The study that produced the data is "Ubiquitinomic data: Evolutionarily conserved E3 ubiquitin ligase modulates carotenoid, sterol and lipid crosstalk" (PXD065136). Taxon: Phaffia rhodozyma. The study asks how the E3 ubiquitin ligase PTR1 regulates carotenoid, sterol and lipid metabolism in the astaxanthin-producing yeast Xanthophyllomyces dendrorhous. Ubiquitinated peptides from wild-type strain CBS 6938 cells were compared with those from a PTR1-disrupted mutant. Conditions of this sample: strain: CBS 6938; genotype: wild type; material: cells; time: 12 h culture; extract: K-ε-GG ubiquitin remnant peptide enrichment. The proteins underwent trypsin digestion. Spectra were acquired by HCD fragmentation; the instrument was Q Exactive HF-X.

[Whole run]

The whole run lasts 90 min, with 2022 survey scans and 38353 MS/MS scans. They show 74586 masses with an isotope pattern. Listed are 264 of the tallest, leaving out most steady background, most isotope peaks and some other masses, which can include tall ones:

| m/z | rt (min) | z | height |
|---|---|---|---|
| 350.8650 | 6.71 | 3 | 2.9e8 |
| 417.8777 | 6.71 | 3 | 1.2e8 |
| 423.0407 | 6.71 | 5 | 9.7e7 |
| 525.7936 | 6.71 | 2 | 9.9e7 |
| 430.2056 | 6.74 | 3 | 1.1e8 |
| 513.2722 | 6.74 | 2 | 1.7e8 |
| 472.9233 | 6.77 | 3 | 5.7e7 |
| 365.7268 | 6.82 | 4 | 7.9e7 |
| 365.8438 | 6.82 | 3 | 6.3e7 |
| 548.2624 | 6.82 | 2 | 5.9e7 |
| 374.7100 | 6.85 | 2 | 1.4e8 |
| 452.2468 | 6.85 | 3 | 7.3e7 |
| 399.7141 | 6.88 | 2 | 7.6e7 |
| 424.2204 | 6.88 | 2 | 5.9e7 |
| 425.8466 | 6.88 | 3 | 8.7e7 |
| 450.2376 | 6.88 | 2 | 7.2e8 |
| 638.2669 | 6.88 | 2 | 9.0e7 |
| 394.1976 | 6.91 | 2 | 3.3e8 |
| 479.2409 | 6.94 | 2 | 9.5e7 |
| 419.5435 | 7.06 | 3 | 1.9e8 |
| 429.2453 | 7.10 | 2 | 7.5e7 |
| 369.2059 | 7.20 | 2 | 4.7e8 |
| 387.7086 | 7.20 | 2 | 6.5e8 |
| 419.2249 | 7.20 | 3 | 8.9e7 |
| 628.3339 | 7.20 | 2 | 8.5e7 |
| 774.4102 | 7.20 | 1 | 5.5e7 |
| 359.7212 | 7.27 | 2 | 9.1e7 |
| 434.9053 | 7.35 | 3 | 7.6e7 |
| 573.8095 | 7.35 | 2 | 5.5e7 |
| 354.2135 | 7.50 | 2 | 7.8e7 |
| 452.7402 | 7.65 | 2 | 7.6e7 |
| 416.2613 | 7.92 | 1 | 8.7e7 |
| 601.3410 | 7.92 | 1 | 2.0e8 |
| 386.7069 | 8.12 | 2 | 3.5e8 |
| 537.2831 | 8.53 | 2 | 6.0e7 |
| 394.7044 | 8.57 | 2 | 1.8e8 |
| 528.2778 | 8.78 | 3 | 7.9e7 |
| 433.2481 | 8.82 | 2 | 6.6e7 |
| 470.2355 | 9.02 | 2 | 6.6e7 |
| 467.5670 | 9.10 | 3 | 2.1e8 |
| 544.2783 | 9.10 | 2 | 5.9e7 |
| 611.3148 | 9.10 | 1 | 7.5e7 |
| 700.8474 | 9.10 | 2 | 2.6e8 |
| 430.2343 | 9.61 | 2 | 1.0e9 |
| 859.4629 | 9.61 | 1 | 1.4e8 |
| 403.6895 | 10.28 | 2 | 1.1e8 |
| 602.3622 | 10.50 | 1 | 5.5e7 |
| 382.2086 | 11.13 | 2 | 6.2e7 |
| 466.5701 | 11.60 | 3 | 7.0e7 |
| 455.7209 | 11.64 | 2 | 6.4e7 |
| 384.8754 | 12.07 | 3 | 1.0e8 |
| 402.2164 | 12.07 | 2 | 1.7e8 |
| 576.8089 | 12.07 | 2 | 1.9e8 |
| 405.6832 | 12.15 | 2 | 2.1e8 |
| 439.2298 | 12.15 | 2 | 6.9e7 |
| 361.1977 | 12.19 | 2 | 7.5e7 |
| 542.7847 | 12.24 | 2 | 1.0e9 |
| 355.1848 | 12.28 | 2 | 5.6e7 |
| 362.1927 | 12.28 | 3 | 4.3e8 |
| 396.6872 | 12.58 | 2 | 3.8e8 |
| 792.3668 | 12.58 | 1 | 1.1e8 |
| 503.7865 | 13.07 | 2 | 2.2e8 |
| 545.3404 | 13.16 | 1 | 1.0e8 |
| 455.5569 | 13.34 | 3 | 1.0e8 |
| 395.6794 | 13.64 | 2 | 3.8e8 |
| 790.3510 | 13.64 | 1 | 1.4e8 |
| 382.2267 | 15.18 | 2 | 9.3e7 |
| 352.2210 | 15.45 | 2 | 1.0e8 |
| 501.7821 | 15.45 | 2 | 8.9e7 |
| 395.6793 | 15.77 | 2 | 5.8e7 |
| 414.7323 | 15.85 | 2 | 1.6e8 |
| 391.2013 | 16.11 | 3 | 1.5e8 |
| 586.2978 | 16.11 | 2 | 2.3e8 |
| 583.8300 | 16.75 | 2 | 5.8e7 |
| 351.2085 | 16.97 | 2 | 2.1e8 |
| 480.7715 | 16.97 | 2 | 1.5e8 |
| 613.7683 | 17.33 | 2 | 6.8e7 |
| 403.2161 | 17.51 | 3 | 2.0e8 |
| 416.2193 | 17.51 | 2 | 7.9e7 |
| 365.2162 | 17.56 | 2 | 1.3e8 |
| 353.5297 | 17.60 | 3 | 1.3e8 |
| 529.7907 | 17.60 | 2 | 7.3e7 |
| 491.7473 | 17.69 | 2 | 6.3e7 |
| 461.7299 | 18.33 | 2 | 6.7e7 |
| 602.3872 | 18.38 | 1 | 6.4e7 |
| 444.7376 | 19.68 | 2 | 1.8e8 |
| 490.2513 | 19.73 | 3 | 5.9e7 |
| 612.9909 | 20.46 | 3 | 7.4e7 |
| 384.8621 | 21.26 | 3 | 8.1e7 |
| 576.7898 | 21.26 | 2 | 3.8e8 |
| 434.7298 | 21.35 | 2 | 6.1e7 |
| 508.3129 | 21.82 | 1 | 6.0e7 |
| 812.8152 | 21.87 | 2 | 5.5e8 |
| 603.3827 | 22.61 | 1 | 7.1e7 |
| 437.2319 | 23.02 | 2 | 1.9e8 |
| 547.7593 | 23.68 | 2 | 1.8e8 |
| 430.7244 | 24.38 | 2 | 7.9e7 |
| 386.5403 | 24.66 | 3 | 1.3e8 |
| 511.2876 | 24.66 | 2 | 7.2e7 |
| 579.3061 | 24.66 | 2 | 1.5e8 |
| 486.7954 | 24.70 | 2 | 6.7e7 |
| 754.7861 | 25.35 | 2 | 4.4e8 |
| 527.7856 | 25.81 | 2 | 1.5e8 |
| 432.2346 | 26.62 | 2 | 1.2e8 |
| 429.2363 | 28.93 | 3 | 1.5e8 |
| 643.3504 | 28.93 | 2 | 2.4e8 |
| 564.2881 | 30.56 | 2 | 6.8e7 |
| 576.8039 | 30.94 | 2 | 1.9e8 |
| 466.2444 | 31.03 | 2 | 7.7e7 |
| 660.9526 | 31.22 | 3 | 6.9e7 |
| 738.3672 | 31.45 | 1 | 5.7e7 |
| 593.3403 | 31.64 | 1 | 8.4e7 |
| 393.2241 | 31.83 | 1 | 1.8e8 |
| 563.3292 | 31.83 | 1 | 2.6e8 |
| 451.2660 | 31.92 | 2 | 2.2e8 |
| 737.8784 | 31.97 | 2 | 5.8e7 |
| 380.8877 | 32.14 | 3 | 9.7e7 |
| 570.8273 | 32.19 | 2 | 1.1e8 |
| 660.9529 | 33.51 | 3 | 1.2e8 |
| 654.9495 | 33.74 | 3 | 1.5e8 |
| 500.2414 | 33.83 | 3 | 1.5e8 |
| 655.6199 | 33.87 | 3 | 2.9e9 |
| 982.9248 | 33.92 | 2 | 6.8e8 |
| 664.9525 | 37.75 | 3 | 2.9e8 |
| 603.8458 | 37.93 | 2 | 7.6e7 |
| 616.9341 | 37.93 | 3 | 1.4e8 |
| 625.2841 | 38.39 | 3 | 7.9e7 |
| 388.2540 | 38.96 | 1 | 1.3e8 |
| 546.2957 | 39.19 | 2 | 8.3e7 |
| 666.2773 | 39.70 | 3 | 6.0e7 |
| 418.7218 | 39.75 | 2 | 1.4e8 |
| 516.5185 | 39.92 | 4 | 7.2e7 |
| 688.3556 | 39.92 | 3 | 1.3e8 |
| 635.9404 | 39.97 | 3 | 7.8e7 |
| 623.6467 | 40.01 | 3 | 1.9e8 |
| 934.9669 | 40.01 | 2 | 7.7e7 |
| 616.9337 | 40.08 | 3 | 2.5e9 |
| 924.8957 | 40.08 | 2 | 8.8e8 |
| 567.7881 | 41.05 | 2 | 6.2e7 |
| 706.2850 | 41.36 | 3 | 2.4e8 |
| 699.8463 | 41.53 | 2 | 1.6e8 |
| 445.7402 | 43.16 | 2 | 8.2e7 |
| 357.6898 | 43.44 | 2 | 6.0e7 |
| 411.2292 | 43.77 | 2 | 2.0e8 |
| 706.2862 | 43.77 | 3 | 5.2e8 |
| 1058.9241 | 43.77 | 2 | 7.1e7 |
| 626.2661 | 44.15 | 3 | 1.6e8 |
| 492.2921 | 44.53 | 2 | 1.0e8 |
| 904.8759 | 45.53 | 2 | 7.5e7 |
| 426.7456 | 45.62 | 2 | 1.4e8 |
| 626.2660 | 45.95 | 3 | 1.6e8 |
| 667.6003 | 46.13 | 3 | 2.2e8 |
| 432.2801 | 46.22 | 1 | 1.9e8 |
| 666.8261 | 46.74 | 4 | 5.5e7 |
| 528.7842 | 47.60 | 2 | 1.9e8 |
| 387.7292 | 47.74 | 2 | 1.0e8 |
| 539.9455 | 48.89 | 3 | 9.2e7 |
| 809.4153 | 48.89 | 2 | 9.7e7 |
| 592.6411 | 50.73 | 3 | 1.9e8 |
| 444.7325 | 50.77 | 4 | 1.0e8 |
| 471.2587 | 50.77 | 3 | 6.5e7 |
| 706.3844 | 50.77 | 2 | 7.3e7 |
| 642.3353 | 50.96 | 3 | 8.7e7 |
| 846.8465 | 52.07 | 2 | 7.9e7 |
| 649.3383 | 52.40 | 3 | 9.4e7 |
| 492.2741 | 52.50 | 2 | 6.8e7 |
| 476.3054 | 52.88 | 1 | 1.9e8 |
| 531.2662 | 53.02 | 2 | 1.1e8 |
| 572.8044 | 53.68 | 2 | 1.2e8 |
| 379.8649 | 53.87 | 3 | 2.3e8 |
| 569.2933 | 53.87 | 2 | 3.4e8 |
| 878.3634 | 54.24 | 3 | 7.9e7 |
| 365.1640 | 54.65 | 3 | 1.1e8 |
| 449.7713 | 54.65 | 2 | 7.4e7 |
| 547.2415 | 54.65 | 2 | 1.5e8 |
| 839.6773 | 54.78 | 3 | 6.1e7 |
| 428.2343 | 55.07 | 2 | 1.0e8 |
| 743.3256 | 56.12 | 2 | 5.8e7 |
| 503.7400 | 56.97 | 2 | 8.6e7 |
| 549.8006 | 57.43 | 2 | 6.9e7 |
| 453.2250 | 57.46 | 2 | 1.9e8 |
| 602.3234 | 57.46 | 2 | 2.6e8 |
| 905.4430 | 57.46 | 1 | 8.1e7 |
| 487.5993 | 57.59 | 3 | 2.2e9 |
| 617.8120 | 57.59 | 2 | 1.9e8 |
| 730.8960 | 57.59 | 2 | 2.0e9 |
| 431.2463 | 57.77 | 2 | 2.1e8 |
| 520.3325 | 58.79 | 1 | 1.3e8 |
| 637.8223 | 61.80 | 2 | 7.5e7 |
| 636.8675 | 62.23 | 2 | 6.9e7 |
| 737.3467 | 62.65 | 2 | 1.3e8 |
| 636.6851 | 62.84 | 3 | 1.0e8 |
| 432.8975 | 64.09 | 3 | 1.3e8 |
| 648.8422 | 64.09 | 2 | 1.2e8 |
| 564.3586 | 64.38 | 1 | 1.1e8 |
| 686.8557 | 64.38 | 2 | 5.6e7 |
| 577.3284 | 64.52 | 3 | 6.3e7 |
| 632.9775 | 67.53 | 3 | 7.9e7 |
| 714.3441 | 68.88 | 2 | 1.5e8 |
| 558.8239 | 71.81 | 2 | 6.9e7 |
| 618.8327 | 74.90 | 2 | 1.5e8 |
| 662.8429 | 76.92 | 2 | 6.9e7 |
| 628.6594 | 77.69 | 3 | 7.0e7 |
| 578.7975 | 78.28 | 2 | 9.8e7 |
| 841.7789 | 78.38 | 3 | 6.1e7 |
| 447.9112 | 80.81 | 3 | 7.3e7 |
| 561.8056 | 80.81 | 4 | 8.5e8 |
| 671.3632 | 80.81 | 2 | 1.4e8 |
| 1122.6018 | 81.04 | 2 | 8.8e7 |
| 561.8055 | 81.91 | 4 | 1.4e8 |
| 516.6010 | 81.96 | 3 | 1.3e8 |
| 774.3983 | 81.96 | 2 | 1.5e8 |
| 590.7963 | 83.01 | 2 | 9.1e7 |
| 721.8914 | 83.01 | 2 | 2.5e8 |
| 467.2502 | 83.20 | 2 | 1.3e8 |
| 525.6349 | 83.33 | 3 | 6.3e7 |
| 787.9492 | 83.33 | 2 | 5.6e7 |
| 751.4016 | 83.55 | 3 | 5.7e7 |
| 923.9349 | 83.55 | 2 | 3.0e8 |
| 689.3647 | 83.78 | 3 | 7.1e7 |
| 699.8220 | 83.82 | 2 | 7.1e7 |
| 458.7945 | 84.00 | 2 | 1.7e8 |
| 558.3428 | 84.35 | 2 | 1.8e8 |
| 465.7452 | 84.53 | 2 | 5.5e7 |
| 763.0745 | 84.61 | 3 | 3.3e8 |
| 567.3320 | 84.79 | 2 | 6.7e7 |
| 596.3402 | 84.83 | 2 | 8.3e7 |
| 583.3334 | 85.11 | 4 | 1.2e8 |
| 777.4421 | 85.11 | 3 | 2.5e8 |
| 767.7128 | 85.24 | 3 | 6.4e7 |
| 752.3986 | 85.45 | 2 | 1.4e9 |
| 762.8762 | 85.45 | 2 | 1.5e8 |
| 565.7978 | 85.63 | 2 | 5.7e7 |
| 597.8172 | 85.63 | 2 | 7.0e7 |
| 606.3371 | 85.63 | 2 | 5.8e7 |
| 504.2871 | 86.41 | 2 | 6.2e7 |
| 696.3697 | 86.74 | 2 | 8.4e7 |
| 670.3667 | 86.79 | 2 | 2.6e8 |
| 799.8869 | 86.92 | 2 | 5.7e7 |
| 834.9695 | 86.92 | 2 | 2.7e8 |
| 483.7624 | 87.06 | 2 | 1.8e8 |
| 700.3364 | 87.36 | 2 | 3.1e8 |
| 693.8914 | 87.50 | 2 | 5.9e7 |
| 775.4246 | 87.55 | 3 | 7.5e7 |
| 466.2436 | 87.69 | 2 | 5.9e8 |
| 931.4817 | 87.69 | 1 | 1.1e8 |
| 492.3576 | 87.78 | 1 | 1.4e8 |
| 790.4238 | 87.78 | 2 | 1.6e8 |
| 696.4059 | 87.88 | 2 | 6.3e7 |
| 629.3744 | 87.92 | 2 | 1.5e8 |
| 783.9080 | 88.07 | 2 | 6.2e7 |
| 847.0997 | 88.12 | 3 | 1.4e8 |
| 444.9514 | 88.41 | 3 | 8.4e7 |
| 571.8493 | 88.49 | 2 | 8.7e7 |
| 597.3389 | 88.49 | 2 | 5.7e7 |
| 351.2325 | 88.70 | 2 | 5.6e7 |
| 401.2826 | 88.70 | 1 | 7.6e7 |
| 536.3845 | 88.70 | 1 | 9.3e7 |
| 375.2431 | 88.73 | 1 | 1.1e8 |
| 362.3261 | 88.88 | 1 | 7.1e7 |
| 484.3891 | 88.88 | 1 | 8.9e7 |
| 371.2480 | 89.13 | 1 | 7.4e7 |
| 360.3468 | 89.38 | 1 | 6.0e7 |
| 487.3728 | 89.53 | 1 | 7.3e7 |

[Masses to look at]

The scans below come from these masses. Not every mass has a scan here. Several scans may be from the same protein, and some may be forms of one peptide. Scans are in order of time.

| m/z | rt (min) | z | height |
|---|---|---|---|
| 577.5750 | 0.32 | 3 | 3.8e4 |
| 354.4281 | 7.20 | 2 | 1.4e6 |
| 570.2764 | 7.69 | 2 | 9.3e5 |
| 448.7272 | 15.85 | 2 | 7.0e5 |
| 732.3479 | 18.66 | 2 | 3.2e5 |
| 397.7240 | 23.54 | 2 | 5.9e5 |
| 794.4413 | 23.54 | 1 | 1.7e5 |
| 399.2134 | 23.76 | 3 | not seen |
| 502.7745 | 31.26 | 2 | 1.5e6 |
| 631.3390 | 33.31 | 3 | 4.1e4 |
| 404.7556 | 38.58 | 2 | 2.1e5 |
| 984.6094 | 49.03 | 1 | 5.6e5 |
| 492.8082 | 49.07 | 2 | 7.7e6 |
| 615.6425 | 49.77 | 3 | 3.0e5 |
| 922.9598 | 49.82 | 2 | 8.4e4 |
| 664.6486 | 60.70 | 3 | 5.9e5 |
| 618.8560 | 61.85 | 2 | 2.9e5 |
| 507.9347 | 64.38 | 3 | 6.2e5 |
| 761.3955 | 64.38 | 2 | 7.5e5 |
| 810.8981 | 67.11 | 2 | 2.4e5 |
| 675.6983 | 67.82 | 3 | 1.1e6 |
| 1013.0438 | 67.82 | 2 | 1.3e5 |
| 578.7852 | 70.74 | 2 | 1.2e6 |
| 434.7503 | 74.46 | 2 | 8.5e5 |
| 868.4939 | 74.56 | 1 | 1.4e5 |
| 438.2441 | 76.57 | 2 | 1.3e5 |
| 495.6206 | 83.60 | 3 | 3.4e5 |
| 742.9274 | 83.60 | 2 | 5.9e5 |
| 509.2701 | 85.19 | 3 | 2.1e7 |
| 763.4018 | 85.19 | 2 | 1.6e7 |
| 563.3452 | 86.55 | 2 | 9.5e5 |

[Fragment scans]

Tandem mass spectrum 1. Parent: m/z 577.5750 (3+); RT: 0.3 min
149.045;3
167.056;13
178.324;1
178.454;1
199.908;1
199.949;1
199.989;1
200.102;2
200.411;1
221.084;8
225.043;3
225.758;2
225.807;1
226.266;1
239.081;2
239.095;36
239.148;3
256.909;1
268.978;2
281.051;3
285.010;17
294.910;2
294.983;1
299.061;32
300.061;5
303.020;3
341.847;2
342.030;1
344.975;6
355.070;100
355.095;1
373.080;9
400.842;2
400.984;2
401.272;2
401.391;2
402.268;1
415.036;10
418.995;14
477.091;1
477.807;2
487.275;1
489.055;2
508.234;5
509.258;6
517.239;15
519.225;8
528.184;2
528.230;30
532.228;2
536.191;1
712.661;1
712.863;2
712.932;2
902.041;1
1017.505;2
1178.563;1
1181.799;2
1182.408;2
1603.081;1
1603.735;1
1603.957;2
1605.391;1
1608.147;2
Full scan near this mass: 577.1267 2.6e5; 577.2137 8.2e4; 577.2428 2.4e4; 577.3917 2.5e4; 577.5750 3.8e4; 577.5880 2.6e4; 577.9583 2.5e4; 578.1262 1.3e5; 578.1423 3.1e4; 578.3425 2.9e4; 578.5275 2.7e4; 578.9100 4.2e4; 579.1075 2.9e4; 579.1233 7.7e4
Top hit: none found

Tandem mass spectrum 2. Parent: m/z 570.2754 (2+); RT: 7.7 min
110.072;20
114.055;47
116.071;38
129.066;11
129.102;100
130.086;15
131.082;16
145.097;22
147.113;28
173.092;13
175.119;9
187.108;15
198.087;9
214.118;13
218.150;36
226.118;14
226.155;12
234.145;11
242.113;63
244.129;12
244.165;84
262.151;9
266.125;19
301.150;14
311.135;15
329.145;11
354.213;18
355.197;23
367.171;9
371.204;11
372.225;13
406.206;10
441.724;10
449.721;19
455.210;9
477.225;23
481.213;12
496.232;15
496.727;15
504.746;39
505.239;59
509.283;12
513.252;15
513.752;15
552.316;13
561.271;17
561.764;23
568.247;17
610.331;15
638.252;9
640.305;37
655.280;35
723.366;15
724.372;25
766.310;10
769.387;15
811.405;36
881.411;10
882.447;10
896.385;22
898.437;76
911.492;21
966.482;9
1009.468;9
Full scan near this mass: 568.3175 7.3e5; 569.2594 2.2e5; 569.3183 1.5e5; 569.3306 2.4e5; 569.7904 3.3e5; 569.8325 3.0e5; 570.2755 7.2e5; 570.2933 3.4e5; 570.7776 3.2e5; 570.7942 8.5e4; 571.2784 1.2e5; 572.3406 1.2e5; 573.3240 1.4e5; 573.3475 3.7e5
Top hit: (ac)-AQSSNTHQPK
Estimated confidence: 0.99
Lower-ranked matches: -
From: Uncharacterized protein (A0A0F7STC0, Phaffia rhodozyma)
Explained peaks: immonium H at 110.072; b(1) at 114.055; y(1)-H2O at 129.102; y(1)-NH3 at 130.086; y(1) at 147.113; a(2) at 214.118; int QP at 226.118; y(2)-H2O at 226.155; b(2) at 242.113; y(2) at 244.165; int HQ at 266.125; a(3) at 301.150; b(3)-H2O at 311.135; b(3) at 329.145; y(3)-H2O at 354.213; y(3)-NH3 at 355.197; int THQ at 367.171; y(3) at 372.225; y(7) 2+ at 406.206; y(8) 2+ at 449.721; int NTHQ at 481.213; y(9)-H2O 2+ at 504.746; y(9)-NH3 2+ at 505.239; y(4) at 509.283; y(9) 2+ at 513.752; prec-H2O 2+ at 561.271; prec-NH3 2+ at 561.764; y(5) at 610.331; y(6) at 724.372; y(7) at 811.405; y(8)-NH3 at 881.411; b(8) at 896.385; y(8) at 898.437; y(9)-NH3 at 1009.468

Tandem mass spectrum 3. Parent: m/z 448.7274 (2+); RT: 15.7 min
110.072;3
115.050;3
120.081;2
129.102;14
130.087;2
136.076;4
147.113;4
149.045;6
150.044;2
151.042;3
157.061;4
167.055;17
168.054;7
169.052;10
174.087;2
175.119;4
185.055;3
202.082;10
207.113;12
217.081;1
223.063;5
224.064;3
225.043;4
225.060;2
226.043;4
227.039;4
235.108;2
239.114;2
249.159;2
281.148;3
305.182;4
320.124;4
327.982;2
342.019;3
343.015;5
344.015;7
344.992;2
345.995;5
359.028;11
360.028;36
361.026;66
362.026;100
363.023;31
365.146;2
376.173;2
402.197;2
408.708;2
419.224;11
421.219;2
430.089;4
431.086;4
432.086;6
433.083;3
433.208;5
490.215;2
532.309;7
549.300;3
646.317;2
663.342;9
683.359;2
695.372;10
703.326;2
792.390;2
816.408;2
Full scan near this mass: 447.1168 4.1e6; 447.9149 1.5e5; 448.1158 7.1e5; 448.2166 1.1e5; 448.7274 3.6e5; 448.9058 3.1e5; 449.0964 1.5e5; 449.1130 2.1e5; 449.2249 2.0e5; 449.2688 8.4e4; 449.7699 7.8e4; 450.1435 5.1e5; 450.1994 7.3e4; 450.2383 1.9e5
Top hit: SNYINGTK
Estimated confidence: 0.90
Lower-ranked matches: -
From: Cndp dipeptidase (A0A0F7SSB9, Phaffia rhodozyma)
Explained peaks: y(1)-H2O at 129.102; y(1)-NH3 at 130.087; immonium Y at 136.076; y(1) at 147.113; a(2) at 174.087; b(2)-NH3 at 185.055; b(2) at 202.082; y(3) at 305.182; b(3) at 365.146; y(4)-NH3 at 402.197; y(4) at 419.224; y(5) at 532.309; y(6) at 695.372; y(7)-NH3 at 792.390

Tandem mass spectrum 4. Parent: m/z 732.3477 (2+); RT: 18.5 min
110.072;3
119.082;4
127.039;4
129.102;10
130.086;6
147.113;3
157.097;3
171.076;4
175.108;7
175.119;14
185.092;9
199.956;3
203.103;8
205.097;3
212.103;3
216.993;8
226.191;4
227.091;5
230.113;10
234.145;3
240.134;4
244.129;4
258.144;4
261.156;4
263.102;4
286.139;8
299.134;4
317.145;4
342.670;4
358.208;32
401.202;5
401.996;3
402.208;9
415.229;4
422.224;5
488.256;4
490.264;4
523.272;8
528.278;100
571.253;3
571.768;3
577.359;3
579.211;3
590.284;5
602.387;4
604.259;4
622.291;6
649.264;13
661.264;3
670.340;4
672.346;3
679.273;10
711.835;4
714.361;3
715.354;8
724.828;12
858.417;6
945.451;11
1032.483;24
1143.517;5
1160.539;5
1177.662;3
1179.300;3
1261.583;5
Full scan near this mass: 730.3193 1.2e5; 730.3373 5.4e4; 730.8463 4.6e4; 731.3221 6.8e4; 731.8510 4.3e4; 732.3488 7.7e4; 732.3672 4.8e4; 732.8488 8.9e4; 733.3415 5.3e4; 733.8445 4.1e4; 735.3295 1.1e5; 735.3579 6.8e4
Top hit: TTTQSSSTFTSTSK
Estimated confidence: 0.99
Lower-ranked matches: -
From: MADS box transcription factor (A0A0F7SU27, Phaffia rhodozyma)
Explained peaks: y(1)-H2O at 129.102; y(1)-NH3 at 130.086; y(1) at 147.113; a(2) at 175.108; b(2)-H2O at 185.092; b(2) at 203.103; y(2) at 234.145; b(3)-H2O at 286.139; int TQS-H2O at 299.134; int TQS at 317.145; y(4) at 422.224; y(5) at 523.272; y(11)-H2O 2+ at 571.768; y(12)-H2O 2+ at 622.291; y(6) at 670.340; y(8) at 858.417; y(9) at 945.451; y(10) at 1032.483; y(11)-NH3 at 1143.517; y(11) at 1160.539; y(12) at 1261.583

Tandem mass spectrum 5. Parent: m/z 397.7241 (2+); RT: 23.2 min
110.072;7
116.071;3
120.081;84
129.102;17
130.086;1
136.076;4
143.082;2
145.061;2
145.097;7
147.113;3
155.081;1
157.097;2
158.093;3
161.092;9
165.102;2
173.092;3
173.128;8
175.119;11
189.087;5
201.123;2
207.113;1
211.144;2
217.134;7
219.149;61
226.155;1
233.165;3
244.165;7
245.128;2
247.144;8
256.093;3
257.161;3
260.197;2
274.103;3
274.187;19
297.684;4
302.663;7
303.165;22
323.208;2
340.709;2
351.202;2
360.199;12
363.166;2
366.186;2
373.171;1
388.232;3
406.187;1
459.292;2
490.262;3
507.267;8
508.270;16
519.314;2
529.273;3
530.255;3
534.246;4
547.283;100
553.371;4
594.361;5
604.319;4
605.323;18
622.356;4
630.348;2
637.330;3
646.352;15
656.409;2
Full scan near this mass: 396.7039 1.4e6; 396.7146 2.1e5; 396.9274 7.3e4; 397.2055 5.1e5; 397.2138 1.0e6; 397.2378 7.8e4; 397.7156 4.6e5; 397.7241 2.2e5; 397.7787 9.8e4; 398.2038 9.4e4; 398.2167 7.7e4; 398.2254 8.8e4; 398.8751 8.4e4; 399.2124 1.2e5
Top hit: TAYAQLK
Estimated confidence: 0.85
Lower-ranked matches: another sequence or form [0.15]
From: MADS box transcription factor (A0A0F7SU27, Phaffia rhodozyma)
Explained peaks: y(1)-H2O at 129.102; y(1)-NH3 at 130.086; immonium Y at 136.076; a(2) at 145.097; y(1) at 147.113; b(2)-H2O at 155.081; b(2) at 173.092; y(2) at 260.197; y(5)-NH3 2+ at 303.165; y(4) at 459.292; y(5) at 622.356

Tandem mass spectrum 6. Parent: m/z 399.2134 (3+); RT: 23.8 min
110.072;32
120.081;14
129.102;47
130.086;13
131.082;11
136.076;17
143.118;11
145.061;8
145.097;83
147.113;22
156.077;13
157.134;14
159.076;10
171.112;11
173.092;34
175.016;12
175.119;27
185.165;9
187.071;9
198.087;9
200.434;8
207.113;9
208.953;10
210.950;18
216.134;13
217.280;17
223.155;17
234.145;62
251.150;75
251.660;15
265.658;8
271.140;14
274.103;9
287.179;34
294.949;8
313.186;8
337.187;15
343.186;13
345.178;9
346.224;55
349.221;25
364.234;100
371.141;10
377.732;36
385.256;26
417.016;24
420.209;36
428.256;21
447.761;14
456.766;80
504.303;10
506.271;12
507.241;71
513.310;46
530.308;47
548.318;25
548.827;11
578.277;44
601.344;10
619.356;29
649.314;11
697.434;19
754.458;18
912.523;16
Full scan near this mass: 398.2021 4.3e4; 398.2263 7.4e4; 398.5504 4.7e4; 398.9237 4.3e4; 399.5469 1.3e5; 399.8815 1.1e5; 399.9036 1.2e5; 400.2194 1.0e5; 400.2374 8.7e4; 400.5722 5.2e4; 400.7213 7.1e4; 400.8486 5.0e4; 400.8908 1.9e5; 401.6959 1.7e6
Top hit: none found

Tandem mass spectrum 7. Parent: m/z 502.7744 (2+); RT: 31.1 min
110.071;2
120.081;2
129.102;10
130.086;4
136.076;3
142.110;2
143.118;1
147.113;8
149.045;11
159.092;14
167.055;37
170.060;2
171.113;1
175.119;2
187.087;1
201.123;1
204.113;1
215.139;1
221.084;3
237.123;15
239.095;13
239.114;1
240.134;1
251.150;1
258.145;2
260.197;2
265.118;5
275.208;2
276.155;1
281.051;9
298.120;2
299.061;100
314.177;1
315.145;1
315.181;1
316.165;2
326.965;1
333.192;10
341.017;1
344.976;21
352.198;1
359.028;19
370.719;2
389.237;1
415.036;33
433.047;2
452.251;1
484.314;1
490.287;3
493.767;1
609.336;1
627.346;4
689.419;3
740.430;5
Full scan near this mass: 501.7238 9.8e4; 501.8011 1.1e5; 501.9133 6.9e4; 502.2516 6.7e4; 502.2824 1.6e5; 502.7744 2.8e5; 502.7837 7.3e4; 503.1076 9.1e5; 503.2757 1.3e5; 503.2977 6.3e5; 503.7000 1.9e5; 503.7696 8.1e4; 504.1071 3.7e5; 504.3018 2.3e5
Top hit: TYLHTLEK
Estimated confidence: 0.99
Lower-ranked matches: -
From: MADS box transcription factor (A0A0F7SU27, Phaffia rhodozyma)
Explained peaks: immonium H at 110.071; y(1)-H2O at 129.102; y(1)-NH3 at 130.086; immonium Y at 136.076; y(1) at 147.113; a(2) at 237.123; y(2)-H2O at 258.145; b(2) at 265.118; y(2) at 276.155; y(5) 2+ at 314.177; y(6) 2+ at 370.719; y(3) at 389.237; y(7) 2+ at 452.251; y(4) at 490.287; prec-H2O 2+ at 493.767; y(5)-H2O at 609.336; y(5) at 627.346; y(6) at 740.430

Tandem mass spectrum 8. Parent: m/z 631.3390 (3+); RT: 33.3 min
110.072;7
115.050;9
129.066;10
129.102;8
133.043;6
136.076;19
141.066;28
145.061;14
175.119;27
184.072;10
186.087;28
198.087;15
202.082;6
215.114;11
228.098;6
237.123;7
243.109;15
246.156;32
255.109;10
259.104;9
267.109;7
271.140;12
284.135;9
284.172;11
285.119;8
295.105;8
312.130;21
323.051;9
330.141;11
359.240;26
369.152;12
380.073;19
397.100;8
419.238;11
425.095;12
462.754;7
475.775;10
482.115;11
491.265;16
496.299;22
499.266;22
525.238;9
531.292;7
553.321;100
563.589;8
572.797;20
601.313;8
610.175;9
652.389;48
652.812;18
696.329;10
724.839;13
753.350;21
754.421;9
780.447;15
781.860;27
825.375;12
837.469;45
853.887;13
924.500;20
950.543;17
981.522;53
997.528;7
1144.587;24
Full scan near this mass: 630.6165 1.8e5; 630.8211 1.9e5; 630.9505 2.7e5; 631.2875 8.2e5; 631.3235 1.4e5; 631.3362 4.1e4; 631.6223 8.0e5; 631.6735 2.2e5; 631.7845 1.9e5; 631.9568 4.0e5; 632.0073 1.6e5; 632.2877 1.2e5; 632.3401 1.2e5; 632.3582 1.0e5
Top hit: no reliable match

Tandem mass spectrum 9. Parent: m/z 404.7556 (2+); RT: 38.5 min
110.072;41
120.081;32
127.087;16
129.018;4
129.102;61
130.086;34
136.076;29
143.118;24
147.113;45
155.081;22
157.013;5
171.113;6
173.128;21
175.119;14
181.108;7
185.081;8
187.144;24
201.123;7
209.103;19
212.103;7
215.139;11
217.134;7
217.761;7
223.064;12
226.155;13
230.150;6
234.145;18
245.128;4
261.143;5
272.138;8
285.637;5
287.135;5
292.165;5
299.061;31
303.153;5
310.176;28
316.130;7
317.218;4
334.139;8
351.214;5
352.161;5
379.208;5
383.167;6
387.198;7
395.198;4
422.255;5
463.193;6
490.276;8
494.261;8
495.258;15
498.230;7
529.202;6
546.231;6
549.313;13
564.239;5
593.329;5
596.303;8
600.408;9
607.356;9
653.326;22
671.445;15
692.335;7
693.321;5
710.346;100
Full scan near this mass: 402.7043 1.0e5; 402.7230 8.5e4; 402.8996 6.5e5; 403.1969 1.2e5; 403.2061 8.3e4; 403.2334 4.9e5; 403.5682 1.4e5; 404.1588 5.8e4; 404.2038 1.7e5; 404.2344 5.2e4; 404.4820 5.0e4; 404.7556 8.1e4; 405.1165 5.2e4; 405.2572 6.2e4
Top hit: HAGLLGLK
Estimated confidence: 0.99
Lower-ranked matches: -
From: TATA-binding protein-associated factor mot1 (A0A0F7SPY1, Phaffia rhodozyma)
Explained peaks: immonium H at 110.072; y(1)-H2O at 129.102; y(1)-NH3 at 130.086; y(1) at 147.113; a(2) at 181.108; b(2) at 209.103; y(3) at 317.218; a(4) at 351.214; b(4) at 379.208; b(6) at 549.313; y(6) at 600.408; y(7) at 671.445

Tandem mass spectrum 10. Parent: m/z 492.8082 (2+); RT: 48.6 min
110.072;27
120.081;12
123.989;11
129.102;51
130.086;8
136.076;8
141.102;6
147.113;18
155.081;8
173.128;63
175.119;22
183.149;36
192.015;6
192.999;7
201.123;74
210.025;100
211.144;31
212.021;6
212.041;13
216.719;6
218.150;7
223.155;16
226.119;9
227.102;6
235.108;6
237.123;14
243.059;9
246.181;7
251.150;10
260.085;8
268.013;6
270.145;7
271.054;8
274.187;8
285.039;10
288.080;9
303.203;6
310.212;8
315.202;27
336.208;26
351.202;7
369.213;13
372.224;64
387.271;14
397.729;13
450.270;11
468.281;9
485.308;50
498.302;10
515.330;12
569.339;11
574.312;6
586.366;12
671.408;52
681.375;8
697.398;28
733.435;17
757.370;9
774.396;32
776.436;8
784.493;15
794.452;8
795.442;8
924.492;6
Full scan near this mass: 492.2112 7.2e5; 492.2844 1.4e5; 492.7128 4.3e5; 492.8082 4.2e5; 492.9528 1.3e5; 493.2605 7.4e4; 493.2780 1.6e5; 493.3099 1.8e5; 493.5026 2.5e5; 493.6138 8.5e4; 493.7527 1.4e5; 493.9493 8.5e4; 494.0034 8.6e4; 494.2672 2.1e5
Top hit: TVIPATVVGK
Estimated confidence: 0.90
Lower-ranked matches: -
From: Cndp dipeptidase (A0A0F7SSB9, Phaffia rhodozyma)
Explained peaks: y(1)-H2O at 129.102; y(1)-NH3 at 130.086; y(1) at 147.113; a(2) at 173.128; b(2) at 201.123; int PAT at 270.145; y(3) at 303.203; int VIP at 310.212; y(7) 2+ at 336.208; int PATV at 369.213; int PATVV at 468.281; y(5)-H2O at 485.308; y(7) at 671.408; y(8) at 784.493

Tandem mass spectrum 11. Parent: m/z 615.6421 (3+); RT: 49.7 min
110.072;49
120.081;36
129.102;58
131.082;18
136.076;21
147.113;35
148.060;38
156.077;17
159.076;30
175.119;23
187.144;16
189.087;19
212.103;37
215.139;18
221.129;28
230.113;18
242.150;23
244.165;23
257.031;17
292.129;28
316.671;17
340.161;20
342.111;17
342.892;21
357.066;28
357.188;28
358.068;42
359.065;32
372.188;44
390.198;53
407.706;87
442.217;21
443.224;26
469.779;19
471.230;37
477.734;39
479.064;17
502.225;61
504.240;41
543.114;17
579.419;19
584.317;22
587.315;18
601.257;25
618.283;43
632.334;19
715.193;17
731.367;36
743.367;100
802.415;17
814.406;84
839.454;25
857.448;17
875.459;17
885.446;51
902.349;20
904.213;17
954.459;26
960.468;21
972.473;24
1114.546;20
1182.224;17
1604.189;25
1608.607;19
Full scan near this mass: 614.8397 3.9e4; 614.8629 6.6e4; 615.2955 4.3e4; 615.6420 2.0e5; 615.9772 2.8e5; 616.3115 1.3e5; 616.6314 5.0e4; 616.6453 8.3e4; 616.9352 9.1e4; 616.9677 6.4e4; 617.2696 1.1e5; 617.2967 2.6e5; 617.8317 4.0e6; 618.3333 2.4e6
Top hit: SREELQAASAALNNK(gg)E
Estimated confidence: 0.99
Lower-ranked matches: -
From: Uncharacterized protein (A0A0F7STC0, Phaffia rhodozyma)
Explained peaks: int AS-CO at 131.082; y(1) at 148.060; int AS at 159.076; int AAS-H2O at 212.103; int AAS at 230.113; int LQ at 242.150; int NK(gg) at 357.188; b(6) 2+ at 372.188; y(2) at 390.198; b(7) 2+ at 407.706; b(8) 2+ at 443.224; int NNK(gg) at 471.230; b(9)-H2O 2+ at 477.734; b(4) at 502.225; y(3) at 504.240; int LNNK(gg) at 584.317; y(4)-NH3 at 601.257; y(4) at 618.283; y(5) at 731.367; b(6) at 743.367; b(7) at 814.406; a(8) at 857.448; b(8) at 885.446; b(9)-H2O at 954.459; y(8) at 960.468; b(9) at 972.473; b(11) at 1114.546

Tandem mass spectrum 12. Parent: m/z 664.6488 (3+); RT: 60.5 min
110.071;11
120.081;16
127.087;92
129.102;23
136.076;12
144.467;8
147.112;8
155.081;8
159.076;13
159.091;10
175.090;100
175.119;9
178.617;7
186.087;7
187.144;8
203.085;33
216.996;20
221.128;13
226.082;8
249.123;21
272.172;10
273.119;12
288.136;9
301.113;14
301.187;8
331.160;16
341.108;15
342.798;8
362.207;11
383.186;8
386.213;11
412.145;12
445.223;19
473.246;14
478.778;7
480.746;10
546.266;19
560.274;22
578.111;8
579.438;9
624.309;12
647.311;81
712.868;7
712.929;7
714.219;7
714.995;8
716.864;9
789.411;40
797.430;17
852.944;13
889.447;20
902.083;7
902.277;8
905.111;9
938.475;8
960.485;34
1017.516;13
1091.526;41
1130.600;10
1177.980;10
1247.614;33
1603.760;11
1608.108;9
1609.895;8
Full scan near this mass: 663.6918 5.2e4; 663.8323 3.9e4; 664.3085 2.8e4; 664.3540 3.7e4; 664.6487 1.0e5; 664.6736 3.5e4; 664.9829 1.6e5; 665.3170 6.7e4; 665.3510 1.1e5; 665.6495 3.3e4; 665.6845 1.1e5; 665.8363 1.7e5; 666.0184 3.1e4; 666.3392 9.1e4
Top hit: AMENDALGVMAK(gg)SSSGGPR
Estimated confidence: 0.99
Lower-ranked matches: -
From: Palmitoyltransferase (A0A0F7STU5, Phaffia rhodozyma)
Explained peaks: int GP-CO at 127.087; int GP at 155.081; a(2) at 175.090; y(1) at 175.119; b(2) at 203.085; y(2) at 272.172; int GVM at 288.136; int NDA at 301.113; y(4) at 386.213; y(8) 2+ at 445.223; y(5) at 473.246; y(9) 2+ at 480.746; y(10) 2+ at 546.266; y(6) at 560.274; y(12) 2+ at 624.309; y(7) at 647.311; y(8) at 889.447; y(9) at 960.485; y(10) at 1091.526; y(12) at 1247.614
Probable co-eluting peptide: TGNQGVAHVLEVGGQGTIEK (3+, m/z 665.35): y(1) at 147.112; b(2) at 159.076; b(3) at 273.119; y(8) at 789.411; y(10) at 1017.516; y(11) at 1130.600

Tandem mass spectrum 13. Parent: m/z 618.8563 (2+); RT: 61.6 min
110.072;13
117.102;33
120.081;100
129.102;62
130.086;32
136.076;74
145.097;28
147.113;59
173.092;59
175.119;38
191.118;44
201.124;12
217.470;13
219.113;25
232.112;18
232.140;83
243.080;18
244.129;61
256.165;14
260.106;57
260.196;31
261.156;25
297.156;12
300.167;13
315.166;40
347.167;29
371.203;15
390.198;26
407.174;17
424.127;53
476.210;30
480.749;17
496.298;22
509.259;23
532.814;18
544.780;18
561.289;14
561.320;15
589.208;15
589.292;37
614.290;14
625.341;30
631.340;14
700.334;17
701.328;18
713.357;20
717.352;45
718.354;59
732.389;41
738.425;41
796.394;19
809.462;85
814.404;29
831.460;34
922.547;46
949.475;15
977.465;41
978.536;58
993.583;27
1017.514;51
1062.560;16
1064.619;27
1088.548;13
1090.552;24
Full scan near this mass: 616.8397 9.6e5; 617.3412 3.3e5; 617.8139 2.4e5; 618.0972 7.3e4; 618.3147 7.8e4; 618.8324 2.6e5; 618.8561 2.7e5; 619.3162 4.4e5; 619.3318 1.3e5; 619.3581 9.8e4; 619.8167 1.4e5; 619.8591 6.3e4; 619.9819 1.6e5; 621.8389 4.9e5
Top hit: TAAALALEHIAR
Estimated confidence: 0.99
Lower-ranked matches: -
From: TATA-binding protein-associated factor mot1 (A0A0F7SPY1, Phaffia rhodozyma)
Explained peaks: immonium H at 110.072; a(2) at 145.097; b(2) at 173.092; y(1) at 175.119; b(3) at 244.129; int AAL at 256.165; b(4)-H2O at 297.156; b(4) at 315.166; y(4) at 496.298; y(10) 2+ at 532.814; y(5) at 625.341; y(6) at 738.425; y(7) at 809.462; y(8) at 922.547; y(9) at 993.583; y(10) at 1064.619
Probable co-eluting peptide: DRNDLVTYLK (2+, m/z 618.83): y(1) at 147.113; y(2) at 260.196; b(5) at 614.290; b(6) at 713.357; b(7) at 814.404; b(8) at 977.465; b(9) at 1090.552

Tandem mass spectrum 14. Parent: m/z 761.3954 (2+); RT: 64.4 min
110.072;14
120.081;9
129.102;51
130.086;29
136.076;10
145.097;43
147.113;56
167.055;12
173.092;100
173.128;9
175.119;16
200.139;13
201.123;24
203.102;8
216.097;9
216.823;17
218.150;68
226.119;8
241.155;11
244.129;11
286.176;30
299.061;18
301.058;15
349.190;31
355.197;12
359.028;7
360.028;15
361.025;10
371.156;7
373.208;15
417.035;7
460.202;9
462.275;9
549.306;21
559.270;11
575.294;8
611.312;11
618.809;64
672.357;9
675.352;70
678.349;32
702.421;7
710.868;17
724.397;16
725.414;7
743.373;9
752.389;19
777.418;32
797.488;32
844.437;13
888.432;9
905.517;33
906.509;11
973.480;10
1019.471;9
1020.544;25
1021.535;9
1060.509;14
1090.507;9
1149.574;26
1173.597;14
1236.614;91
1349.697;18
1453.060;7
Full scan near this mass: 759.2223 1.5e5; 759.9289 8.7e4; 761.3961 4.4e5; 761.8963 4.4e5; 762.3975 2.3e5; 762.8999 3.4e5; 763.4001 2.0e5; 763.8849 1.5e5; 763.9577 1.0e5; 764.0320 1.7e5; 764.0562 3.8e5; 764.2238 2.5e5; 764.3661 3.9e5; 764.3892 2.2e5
Top hit: TAISEDKVESLMAK
Estimated confidence: 0.99
Lower-ranked matches: -
From: Cndp dipeptidase (A0A0F7SSB9, Phaffia rhodozyma)
Explained peaks: y(1)-H2O at 129.102; y(1)-NH3 at 130.086; a(2) at 145.097; y(1) at 147.113; b(2) at 173.092; y(2)-H2O at 200.139; y(2)-NH3 at 201.123; y(2) at 218.150; int DK at 244.129; b(3) at 286.176; y(3) at 349.190; b(4)-H2O at 355.197; b(4) at 373.208; int SEDK at 460.202; y(4) at 462.275; y(5) at 549.306; y(10) 2+ at 575.294; y(11) 2+ at 618.809; y(12) 2+ at 675.352; y(6) at 678.349; y(13) 2+ at 710.868; prec-H2O 2+ at 752.389; y(7) at 777.418; b(8) at 844.437; y(8) at 905.517; b(9) at 973.480; y(9) at 1020.544; b(10) at 1060.509; y(10) at 1149.574; b(11) at 1173.597; y(11) at 1236.614; y(12) at 1349.697

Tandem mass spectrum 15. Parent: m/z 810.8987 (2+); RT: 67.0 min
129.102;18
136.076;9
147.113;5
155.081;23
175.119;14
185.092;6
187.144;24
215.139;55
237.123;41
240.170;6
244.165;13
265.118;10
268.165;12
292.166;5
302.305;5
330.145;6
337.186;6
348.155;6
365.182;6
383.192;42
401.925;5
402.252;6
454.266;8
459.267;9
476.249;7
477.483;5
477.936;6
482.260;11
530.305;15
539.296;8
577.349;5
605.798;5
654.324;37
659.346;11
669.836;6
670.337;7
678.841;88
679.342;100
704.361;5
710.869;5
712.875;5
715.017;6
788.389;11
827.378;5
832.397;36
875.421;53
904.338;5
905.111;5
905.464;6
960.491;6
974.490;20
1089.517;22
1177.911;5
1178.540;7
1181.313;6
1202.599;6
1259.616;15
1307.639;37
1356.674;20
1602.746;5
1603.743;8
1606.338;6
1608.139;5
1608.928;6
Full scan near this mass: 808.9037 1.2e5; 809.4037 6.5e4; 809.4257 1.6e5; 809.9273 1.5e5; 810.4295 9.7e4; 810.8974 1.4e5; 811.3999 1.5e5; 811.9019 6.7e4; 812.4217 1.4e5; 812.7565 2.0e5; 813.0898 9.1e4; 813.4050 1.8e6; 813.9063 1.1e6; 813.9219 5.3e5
Top hit: TYPGLDVSEEAGQVR
Estimated confidence: 0.99
Lower-ranked matches: -
From: MADS box transcription factor (A0A0F7SU27, Phaffia rhodozyma)
Explained peaks: immonium Y at 136.076; y(1) at 175.119; a(2) at 237.123; b(2) at 265.118; int PGL at 268.165; int PGLD at 383.192; y(4) at 459.267; int PGLDV at 482.260; y(5) at 530.305; y(6) at 659.346; y(13)-H2O 2+ at 669.836; y(13)-H2O 2+ 13C at 670.337; y(13) 2+ at 678.841; y(13) 2+ 13C at 679.342; y(7) at 788.389; y(8) at 875.421; y(9) at 974.490; y(10) at 1089.517; y(11) at 1202.599; y(12) at 1259.616; y(13) at 1356.674

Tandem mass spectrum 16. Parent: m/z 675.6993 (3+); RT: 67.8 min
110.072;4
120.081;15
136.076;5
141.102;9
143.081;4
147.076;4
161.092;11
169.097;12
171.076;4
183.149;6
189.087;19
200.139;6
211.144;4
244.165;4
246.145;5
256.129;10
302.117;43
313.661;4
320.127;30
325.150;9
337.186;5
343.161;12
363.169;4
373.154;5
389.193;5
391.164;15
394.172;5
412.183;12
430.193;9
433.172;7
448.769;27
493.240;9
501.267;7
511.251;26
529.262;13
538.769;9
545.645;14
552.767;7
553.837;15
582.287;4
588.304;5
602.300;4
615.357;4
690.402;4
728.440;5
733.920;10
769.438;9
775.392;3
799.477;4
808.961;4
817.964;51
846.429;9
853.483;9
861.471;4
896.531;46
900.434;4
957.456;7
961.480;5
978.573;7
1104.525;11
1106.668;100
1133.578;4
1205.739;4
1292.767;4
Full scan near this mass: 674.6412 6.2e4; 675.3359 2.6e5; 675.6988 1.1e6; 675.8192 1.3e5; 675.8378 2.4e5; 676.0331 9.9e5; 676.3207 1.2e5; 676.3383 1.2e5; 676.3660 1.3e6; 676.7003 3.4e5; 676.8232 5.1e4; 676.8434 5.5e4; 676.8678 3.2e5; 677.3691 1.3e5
Top hit: TSMAPASSSVPLPALNRPTK
Estimated confidence: 0.99
Lower-ranked matches: -
From: Serine/threonine-protein kinase RIO1 (A0A0F7SUC2, Phaffia rhodozyma)
Explained peaks: int AP-CO at 141.102; a(2) at 161.092; int AP at 169.097; b(2)-H2O at 171.076; int PL-CO at 183.149; b(2) at 189.087; int PL at 211.144; int PAS at 256.129; b(3)-H2O at 302.117; b(3) at 320.127; int PASS at 343.161; a(4) at 363.169; b(4)-H2O at 373.154; b(4) at 391.164; int PASSS at 430.193; y(8) 2+ at 448.769; int PASSSV at 529.262; y(10) 2+ at 553.837; y(5) at 615.357; y(13) 2+ at 690.402; y(6) at 728.440; y(14) 2+ at 733.920; y(15) 2+ at 769.438; y(7) at 799.477; y(16)-H2O 2+ at 808.961; y(16) 2+ at 817.964; y(17) 2+ at 853.483; y(8) at 896.531; y(10) at 1106.668; y(11) at 1205.739; y(12) at 1292.767

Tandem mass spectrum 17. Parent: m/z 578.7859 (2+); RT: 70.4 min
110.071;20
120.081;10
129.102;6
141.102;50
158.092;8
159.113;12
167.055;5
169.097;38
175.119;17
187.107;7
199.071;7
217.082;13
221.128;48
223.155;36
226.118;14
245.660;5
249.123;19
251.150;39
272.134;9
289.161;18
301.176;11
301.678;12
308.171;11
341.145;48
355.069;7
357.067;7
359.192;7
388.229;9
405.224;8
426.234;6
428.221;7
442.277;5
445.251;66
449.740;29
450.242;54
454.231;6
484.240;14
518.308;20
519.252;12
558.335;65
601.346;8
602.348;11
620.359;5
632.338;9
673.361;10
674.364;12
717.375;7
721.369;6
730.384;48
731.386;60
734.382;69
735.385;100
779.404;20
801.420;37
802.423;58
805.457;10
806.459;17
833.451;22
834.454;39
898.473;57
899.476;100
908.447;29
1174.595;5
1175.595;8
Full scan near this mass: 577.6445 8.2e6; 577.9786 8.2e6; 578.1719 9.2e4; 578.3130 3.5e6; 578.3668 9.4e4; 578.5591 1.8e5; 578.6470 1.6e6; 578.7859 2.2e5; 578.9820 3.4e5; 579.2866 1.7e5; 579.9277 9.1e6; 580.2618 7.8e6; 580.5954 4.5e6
Top hit: TFEFITNER
Estimated confidence: 0.85
Lower-ranked matches: another sequence or form [0.15]
From: Serine/threonine-protein kinase RIO1 (A0A0F7SUC2, Phaffia rhodozyma)
Explained peaks: immonium F at 120.081; y(1)-NH3 at 158.092; y(1) at 175.119; a(2) at 221.128; b(2) at 249.123; y(4) at 519.252; y(5) at 632.338; y(6) at 779.404; y(7) at 908.447
Probable co-eluting peptide: HIGPLTDVPAGDIGVGGR (3+, m/z 577.64): b(2) at 251.150; y(3) at 289.161; b(3) at 308.171; y(4) at 388.229; b(4) at 405.224; y(5) at 445.251; b(5) at 518.308; y(6) at 558.335; y(7) at 673.361; y(8) at 730.384; b(7) at 734.382; y(9) at 801.420; b(8) at 833.451; y(10) at 898.473

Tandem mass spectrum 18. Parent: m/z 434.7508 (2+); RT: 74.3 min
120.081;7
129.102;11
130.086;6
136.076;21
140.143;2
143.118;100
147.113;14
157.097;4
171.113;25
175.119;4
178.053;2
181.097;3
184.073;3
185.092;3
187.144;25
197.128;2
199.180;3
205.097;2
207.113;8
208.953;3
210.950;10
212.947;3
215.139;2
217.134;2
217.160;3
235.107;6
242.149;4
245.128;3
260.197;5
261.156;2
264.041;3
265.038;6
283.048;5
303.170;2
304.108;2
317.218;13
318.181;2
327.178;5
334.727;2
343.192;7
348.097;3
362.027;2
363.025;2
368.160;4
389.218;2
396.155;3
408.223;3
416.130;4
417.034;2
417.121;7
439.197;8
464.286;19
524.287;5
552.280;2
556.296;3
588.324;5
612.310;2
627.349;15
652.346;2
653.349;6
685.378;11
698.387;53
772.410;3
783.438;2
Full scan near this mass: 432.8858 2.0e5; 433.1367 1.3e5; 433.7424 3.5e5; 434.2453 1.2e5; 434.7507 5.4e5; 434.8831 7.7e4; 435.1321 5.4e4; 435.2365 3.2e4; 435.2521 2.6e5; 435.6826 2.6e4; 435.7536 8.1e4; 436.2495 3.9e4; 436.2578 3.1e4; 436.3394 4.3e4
Top hit: GIAYFGLK
Estimated confidence: 0.99
Lower-ranked matches: -
From: Cndp dipeptidase (A0A0F7SSB9, Phaffia rhodozyma)
Explained peaks: immonium F at 120.081; y(1)-H2O at 129.102; y(1)-NH3 at 130.086; immonium Y at 136.076; a(2) at 143.118; y(1) at 147.113; b(2) at 171.113; int FG at 205.097; int AY-CO at 207.113; int AY at 235.107; b(3) at 242.149; y(2) at 260.197; y(3) at 317.218; int FGL at 318.181; int YFG at 368.160; int AYFG at 439.197; y(4) at 464.286; a(5) at 524.287; b(5) at 552.280; y(5) at 627.349; y(6) at 698.387

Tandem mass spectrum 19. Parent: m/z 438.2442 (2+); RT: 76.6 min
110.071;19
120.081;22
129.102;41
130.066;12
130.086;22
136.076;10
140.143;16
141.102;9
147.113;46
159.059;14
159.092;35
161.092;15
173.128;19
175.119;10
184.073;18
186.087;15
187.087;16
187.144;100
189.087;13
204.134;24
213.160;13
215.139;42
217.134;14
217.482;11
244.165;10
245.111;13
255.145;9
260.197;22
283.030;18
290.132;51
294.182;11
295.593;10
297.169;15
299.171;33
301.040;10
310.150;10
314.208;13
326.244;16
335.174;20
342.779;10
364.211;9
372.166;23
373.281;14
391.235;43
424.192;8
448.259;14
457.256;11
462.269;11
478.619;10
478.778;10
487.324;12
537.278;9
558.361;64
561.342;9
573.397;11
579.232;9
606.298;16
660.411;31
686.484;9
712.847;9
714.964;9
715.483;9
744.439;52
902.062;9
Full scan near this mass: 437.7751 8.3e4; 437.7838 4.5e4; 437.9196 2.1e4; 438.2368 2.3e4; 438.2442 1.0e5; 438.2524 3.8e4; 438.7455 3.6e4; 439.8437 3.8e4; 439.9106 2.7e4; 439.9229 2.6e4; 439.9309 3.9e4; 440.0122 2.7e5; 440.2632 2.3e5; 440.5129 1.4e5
Top hit: MWANILK
Estimated confidence: 0.99
Lower-ranked matches: -
From: MADS box transcription factor (A0A0F7SU27, Phaffia rhodozyma)
Explained peaks: y(1)-H2O at 129.102; y(1)-NH3 at 130.086; y(1) at 147.113; immonium W at 159.092; y(4) 2+ at 244.165; y(2) at 260.197; a(2) at 290.132; int ANI at 299.171; y(6)-NH3 2+ at 364.211; int WAN at 372.166; y(3) at 373.281; y(4) at 487.324; y(5) at 558.361; y(6) at 744.439

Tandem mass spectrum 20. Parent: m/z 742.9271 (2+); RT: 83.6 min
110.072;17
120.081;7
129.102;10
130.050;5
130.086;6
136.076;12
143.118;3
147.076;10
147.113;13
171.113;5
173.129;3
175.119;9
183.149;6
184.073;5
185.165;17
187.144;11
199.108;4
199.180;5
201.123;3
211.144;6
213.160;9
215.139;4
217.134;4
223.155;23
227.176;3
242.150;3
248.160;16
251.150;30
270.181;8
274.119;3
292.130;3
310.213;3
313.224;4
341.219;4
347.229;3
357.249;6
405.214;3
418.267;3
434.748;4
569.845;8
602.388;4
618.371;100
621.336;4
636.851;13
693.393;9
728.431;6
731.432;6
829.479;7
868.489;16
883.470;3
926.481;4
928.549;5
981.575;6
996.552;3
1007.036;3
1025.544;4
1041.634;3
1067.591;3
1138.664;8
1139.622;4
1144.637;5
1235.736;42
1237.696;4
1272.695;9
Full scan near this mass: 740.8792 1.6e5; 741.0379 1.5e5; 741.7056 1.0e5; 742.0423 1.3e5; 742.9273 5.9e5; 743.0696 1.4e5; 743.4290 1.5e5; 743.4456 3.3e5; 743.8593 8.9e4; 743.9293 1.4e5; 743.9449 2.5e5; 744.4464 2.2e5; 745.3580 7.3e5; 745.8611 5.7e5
Top hit: VLGAYLHEIAAVTK
Estimated confidence: 0.99
Lower-ranked matches: -
From: Cndp dipeptidase (A0A0F7SSB9, Phaffia rhodozyma)
Explained peaks: immonium H at 110.072; y(1)-H2O at 129.102; y(1)-NH3 at 130.086; immonium Y at 136.076; y(1) at 147.113; a(2) at 185.165; b(2) at 213.160; int LGA at 242.150; y(2) at 248.160; b(3) at 270.181; int GAY at 292.130; a(4) at 313.224; b(4) at 341.219; y(3) at 347.229; int LGAY at 405.214; y(4) at 418.267; y(8) 2+ at 434.748; y(6) at 602.388; y(12) 2+ at 636.851; y(13) 2+ at 693.393; y(7) at 731.432; y(8) at 868.489; b(8) at 883.470; y(9) at 981.575; b(9) at 996.552; b(10) at 1067.591; y(10) at 1144.637; b(12) at 1237.696; y(12) at 1272.695

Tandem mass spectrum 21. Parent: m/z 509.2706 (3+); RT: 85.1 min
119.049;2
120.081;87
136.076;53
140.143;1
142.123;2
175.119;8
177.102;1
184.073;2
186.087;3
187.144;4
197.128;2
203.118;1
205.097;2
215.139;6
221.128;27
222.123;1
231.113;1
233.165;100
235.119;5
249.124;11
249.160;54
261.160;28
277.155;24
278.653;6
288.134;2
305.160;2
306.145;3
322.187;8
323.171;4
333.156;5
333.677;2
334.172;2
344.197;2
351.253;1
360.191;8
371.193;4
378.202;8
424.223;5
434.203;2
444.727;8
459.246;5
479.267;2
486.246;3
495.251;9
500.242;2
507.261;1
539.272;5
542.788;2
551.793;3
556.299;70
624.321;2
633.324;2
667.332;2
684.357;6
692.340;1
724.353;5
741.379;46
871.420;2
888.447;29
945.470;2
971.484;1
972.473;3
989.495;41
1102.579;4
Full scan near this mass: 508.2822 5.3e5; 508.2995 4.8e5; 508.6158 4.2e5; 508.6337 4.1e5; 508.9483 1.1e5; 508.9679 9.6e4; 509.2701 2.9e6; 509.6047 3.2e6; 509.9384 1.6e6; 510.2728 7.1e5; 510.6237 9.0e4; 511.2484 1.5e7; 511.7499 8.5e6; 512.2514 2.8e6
Top hit: FIYLTFGQPHFR
Estimated confidence: 0.99
Lower-ranked matches: -
From: Predicted spermine/spermidine synthase (A0A0F7SEW8, Phaffia rhodozyma)
Explained peaks: immonium F at 120.081; immonium Y at 136.076; y(1) at 175.119; int FG-CO at 177.102; int GQ at 186.087; int LT-CO at 187.144; int LT-H2O at 197.128; int FG at 205.097; int LT at 215.139; int TF-CO at 221.128; int TF-H2O at 231.113; a(2) at 233.165; int PH at 235.119; int TF at 249.124; int IY-CO at 249.160; b(2) at 261.160; int IY at 277.155; y(4) 2+ at 278.653; int TFG-H2O at 288.134; y(2)-NH3 at 305.160; int TFG at 306.145; y(2) at 322.187; int FGQ at 333.156; y(5)-NH3 2+ at 334.172; int YLT-H2O at 360.191; y(6) 2+ at 371.193; int YLT at 378.202; b(3) at 424.223; int TFGQ at 434.203; y(7) 2+ at 444.727; y(3) at 459.246; y(8)-H2O 2+ at 486.246; y(8) 2+ at 495.251; y(4)-NH3 at 539.272; y(9)-H2O 2+ at 542.788; y(9) 2+ at 551.793; y(4) at 556.299; y(10)-H2O 2+ at 624.321; y(10) 2+ at 633.324; y(5)-NH3 at 667.332; y(5) at 684.357; y(6)-NH3 at 724.353; y(6) at 741.379; y(7)-NH3 at 871.420; y(7) at 888.447; y(8)-H2O at 971.484; y(8)-NH3 at 972.473; y(8) at 989.495; y(9) at 1102.579

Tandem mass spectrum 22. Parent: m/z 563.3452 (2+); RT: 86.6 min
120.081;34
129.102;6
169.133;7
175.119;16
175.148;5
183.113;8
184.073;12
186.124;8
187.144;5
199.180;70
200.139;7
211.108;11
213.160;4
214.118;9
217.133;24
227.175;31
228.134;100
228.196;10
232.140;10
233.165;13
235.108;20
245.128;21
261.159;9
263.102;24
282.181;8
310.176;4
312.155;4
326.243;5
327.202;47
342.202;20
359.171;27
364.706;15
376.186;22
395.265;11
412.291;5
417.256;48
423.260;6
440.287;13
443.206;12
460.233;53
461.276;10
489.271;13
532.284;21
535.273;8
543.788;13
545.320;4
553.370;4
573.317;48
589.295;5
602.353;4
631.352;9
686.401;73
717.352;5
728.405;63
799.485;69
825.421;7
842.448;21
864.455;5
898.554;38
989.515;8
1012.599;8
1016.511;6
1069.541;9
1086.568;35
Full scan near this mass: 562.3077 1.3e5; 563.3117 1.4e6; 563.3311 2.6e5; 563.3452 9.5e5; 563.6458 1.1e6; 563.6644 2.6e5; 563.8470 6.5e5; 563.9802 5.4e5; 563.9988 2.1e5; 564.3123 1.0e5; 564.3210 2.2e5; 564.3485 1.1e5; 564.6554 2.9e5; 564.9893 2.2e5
Top hit: INVLLLPMGR
Estimated confidence: 0.99
Lower-ranked matches: -
From: Cndp dipeptidase (A0A0F7SSB9, Phaffia rhodozyma)
Explained peaks: y(1) at 175.119; int NV-CO at 186.124; int LL-CO at 199.180; a(2) at 200.139; b(2)-NH3 at 211.108; int VL at 213.160; int NV at 214.118; int LL at 227.175; b(2) at 228.134; y(2) at 232.140; b(3)-NH3 at 310.176; int VLL at 326.243; b(3) at 327.202; a(4) at 412.291; b(4)-NH3 at 423.260; b(4) at 440.287; y(4)-NH3 at 443.206; y(4) at 460.233; b(5) at 553.370; y(5) at 573.317; y(6) at 686.401; y(7) at 799.485; y(8) at 898.554; y(9) at 1012.599

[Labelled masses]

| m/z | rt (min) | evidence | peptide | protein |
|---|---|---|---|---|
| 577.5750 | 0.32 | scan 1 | not assigned | - |
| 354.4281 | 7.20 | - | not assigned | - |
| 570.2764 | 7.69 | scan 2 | (ac)-AQSSNTHQPK | Uncharacterized protein (A0A0F7STC0) |
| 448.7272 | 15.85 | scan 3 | SNYINGTK | Cndp dipeptidase (A0A0F7SSB9) |
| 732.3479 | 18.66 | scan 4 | TTTQSSSTFTSTSK | MADS box transcription factor (A0A0F7SU27) |
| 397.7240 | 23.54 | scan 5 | TAYAQLK | MADS box transcription factor (A0A0F7SU27) |
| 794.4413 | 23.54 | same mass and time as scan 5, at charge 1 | TAYAQLK | MADS box transcription factor (A0A0F7SU27) |
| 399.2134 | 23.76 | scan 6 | not assigned | - |
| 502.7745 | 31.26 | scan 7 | TYLHTLEK | MADS box transcription factor (A0A0F7SU27) |
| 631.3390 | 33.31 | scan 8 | not assigned | - |
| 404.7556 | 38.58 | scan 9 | HAGLLGLK | TATA-binding protein-associated factor mot1 (A0A0F7SPY1) |
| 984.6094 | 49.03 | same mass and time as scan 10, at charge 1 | TVIPATVVGK | Cndp dipeptidase (A0A0F7SSB9) |
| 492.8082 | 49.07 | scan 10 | TVIPATVVGK | Cndp dipeptidase (A0A0F7SSB9) |
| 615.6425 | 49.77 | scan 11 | SREELQAASAALNNK(gg)E | Uncharacterized protein (A0A0F7STC0) |
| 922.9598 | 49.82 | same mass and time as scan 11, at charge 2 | SREELQAASAALNNK(gg)E | Uncharacterized protein (A0A0F7STC0) |
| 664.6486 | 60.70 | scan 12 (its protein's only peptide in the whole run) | AMENDALGVMAK(gg)SSSGGPR | Palmitoyltransferase (A0A0F7STU5) (rests on one peptide) |
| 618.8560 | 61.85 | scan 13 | TAAALALEHIAR | TATA-binding protein-associated factor mot1 (A0A0F7SPY1) |
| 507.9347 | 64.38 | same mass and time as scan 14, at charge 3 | TAISEDKVESLMAK | Cndp dipeptidase (A0A0F7SSB9) |
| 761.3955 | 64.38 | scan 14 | TAISEDKVESLMAK | Cndp dipeptidase (A0A0F7SSB9) |
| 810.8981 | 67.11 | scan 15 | TYPGLDVSEEAGQVR | MADS box transcription factor (A0A0F7SU27) |
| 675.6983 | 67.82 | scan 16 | TSMAPASSSVPLPALNRPTK | Serine/threonine-protein kinase RIO1 (A0A0F7SUC2) |
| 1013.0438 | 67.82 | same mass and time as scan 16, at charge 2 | TSMAPASSSVPLPALNRPTK | Serine/threonine-protein kinase RIO1 (A0A0F7SUC2) |
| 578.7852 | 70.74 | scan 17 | TFEFITNER | Serine/threonine-protein kinase RIO1 (A0A0F7SUC2) |
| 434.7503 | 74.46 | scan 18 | GIAYFGLK | Cndp dipeptidase (A0A0F7SSB9) |
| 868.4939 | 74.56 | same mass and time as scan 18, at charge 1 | GIAYFGLK | Cndp dipeptidase (A0A0F7SSB9) |
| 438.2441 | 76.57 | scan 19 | MWANILK | MADS box transcription factor (A0A0F7SU27) |
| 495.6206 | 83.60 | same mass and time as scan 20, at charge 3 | VLGAYLHEIAAVTK | Cndp dipeptidase (A0A0F7SSB9) |
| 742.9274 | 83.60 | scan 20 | VLGAYLHEIAAVTK | Cndp dipeptidase (A0A0F7SSB9) |
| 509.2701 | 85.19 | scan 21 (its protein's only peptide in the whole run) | FIYLTFGQPHFR | Predicted spermine/spermidine synthase (A0A0F7SEW8) (rests on one peptide) |
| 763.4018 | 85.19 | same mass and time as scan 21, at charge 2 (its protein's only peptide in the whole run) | FIYLTFGQPHFR | Predicted spermine/spermidine synthase (A0A0F7SEW8) (rests on one peptide) |
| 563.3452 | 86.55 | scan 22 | INVLLLPMGR | Cndp dipeptidase (A0A0F7SSB9) |

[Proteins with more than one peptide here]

- Scans 2 and 11: 2 peptides of Uncharacterized protein (A0A0F7STC0, Phaffia rhodozyma). These scans cover residues 2-11 and 60-75 of its 75 residues.
- Scans 3, 10, 14, 18, 20 and 22: 6 peptides of Cndp dipeptidase (A0A0F7SSB9, Phaffia rhodozyma). These scans cover residues 213-220, 296-309, 331-340, 431-440 and 455-476 of its 476 residues.
- Scans 4, 5, 7, 15 and 19: 5 peptides of MADS box transcription factor (A0A0F7SU27, Phaffia rhodozyma). These scans cover residues 307-313, 370-384, 396-403, 778-784 and 831-844 of its 1069 residues.
- Scans 9 and 13: 2 peptides of TATA-binding protein-associated factor mot1 (A0A0F7SPY1, Phaffia rhodozyma). These scans cover residues 111-122 and 563-570 of its 2037 residues.
- Scans 16 and 17: 2 peptides of Serine/threonine-protein kinase RIO1 (A0A0F7SUC2, Phaffia rhodozyma). These scans cover residues 88-107 and 416-424 of its 676 residues.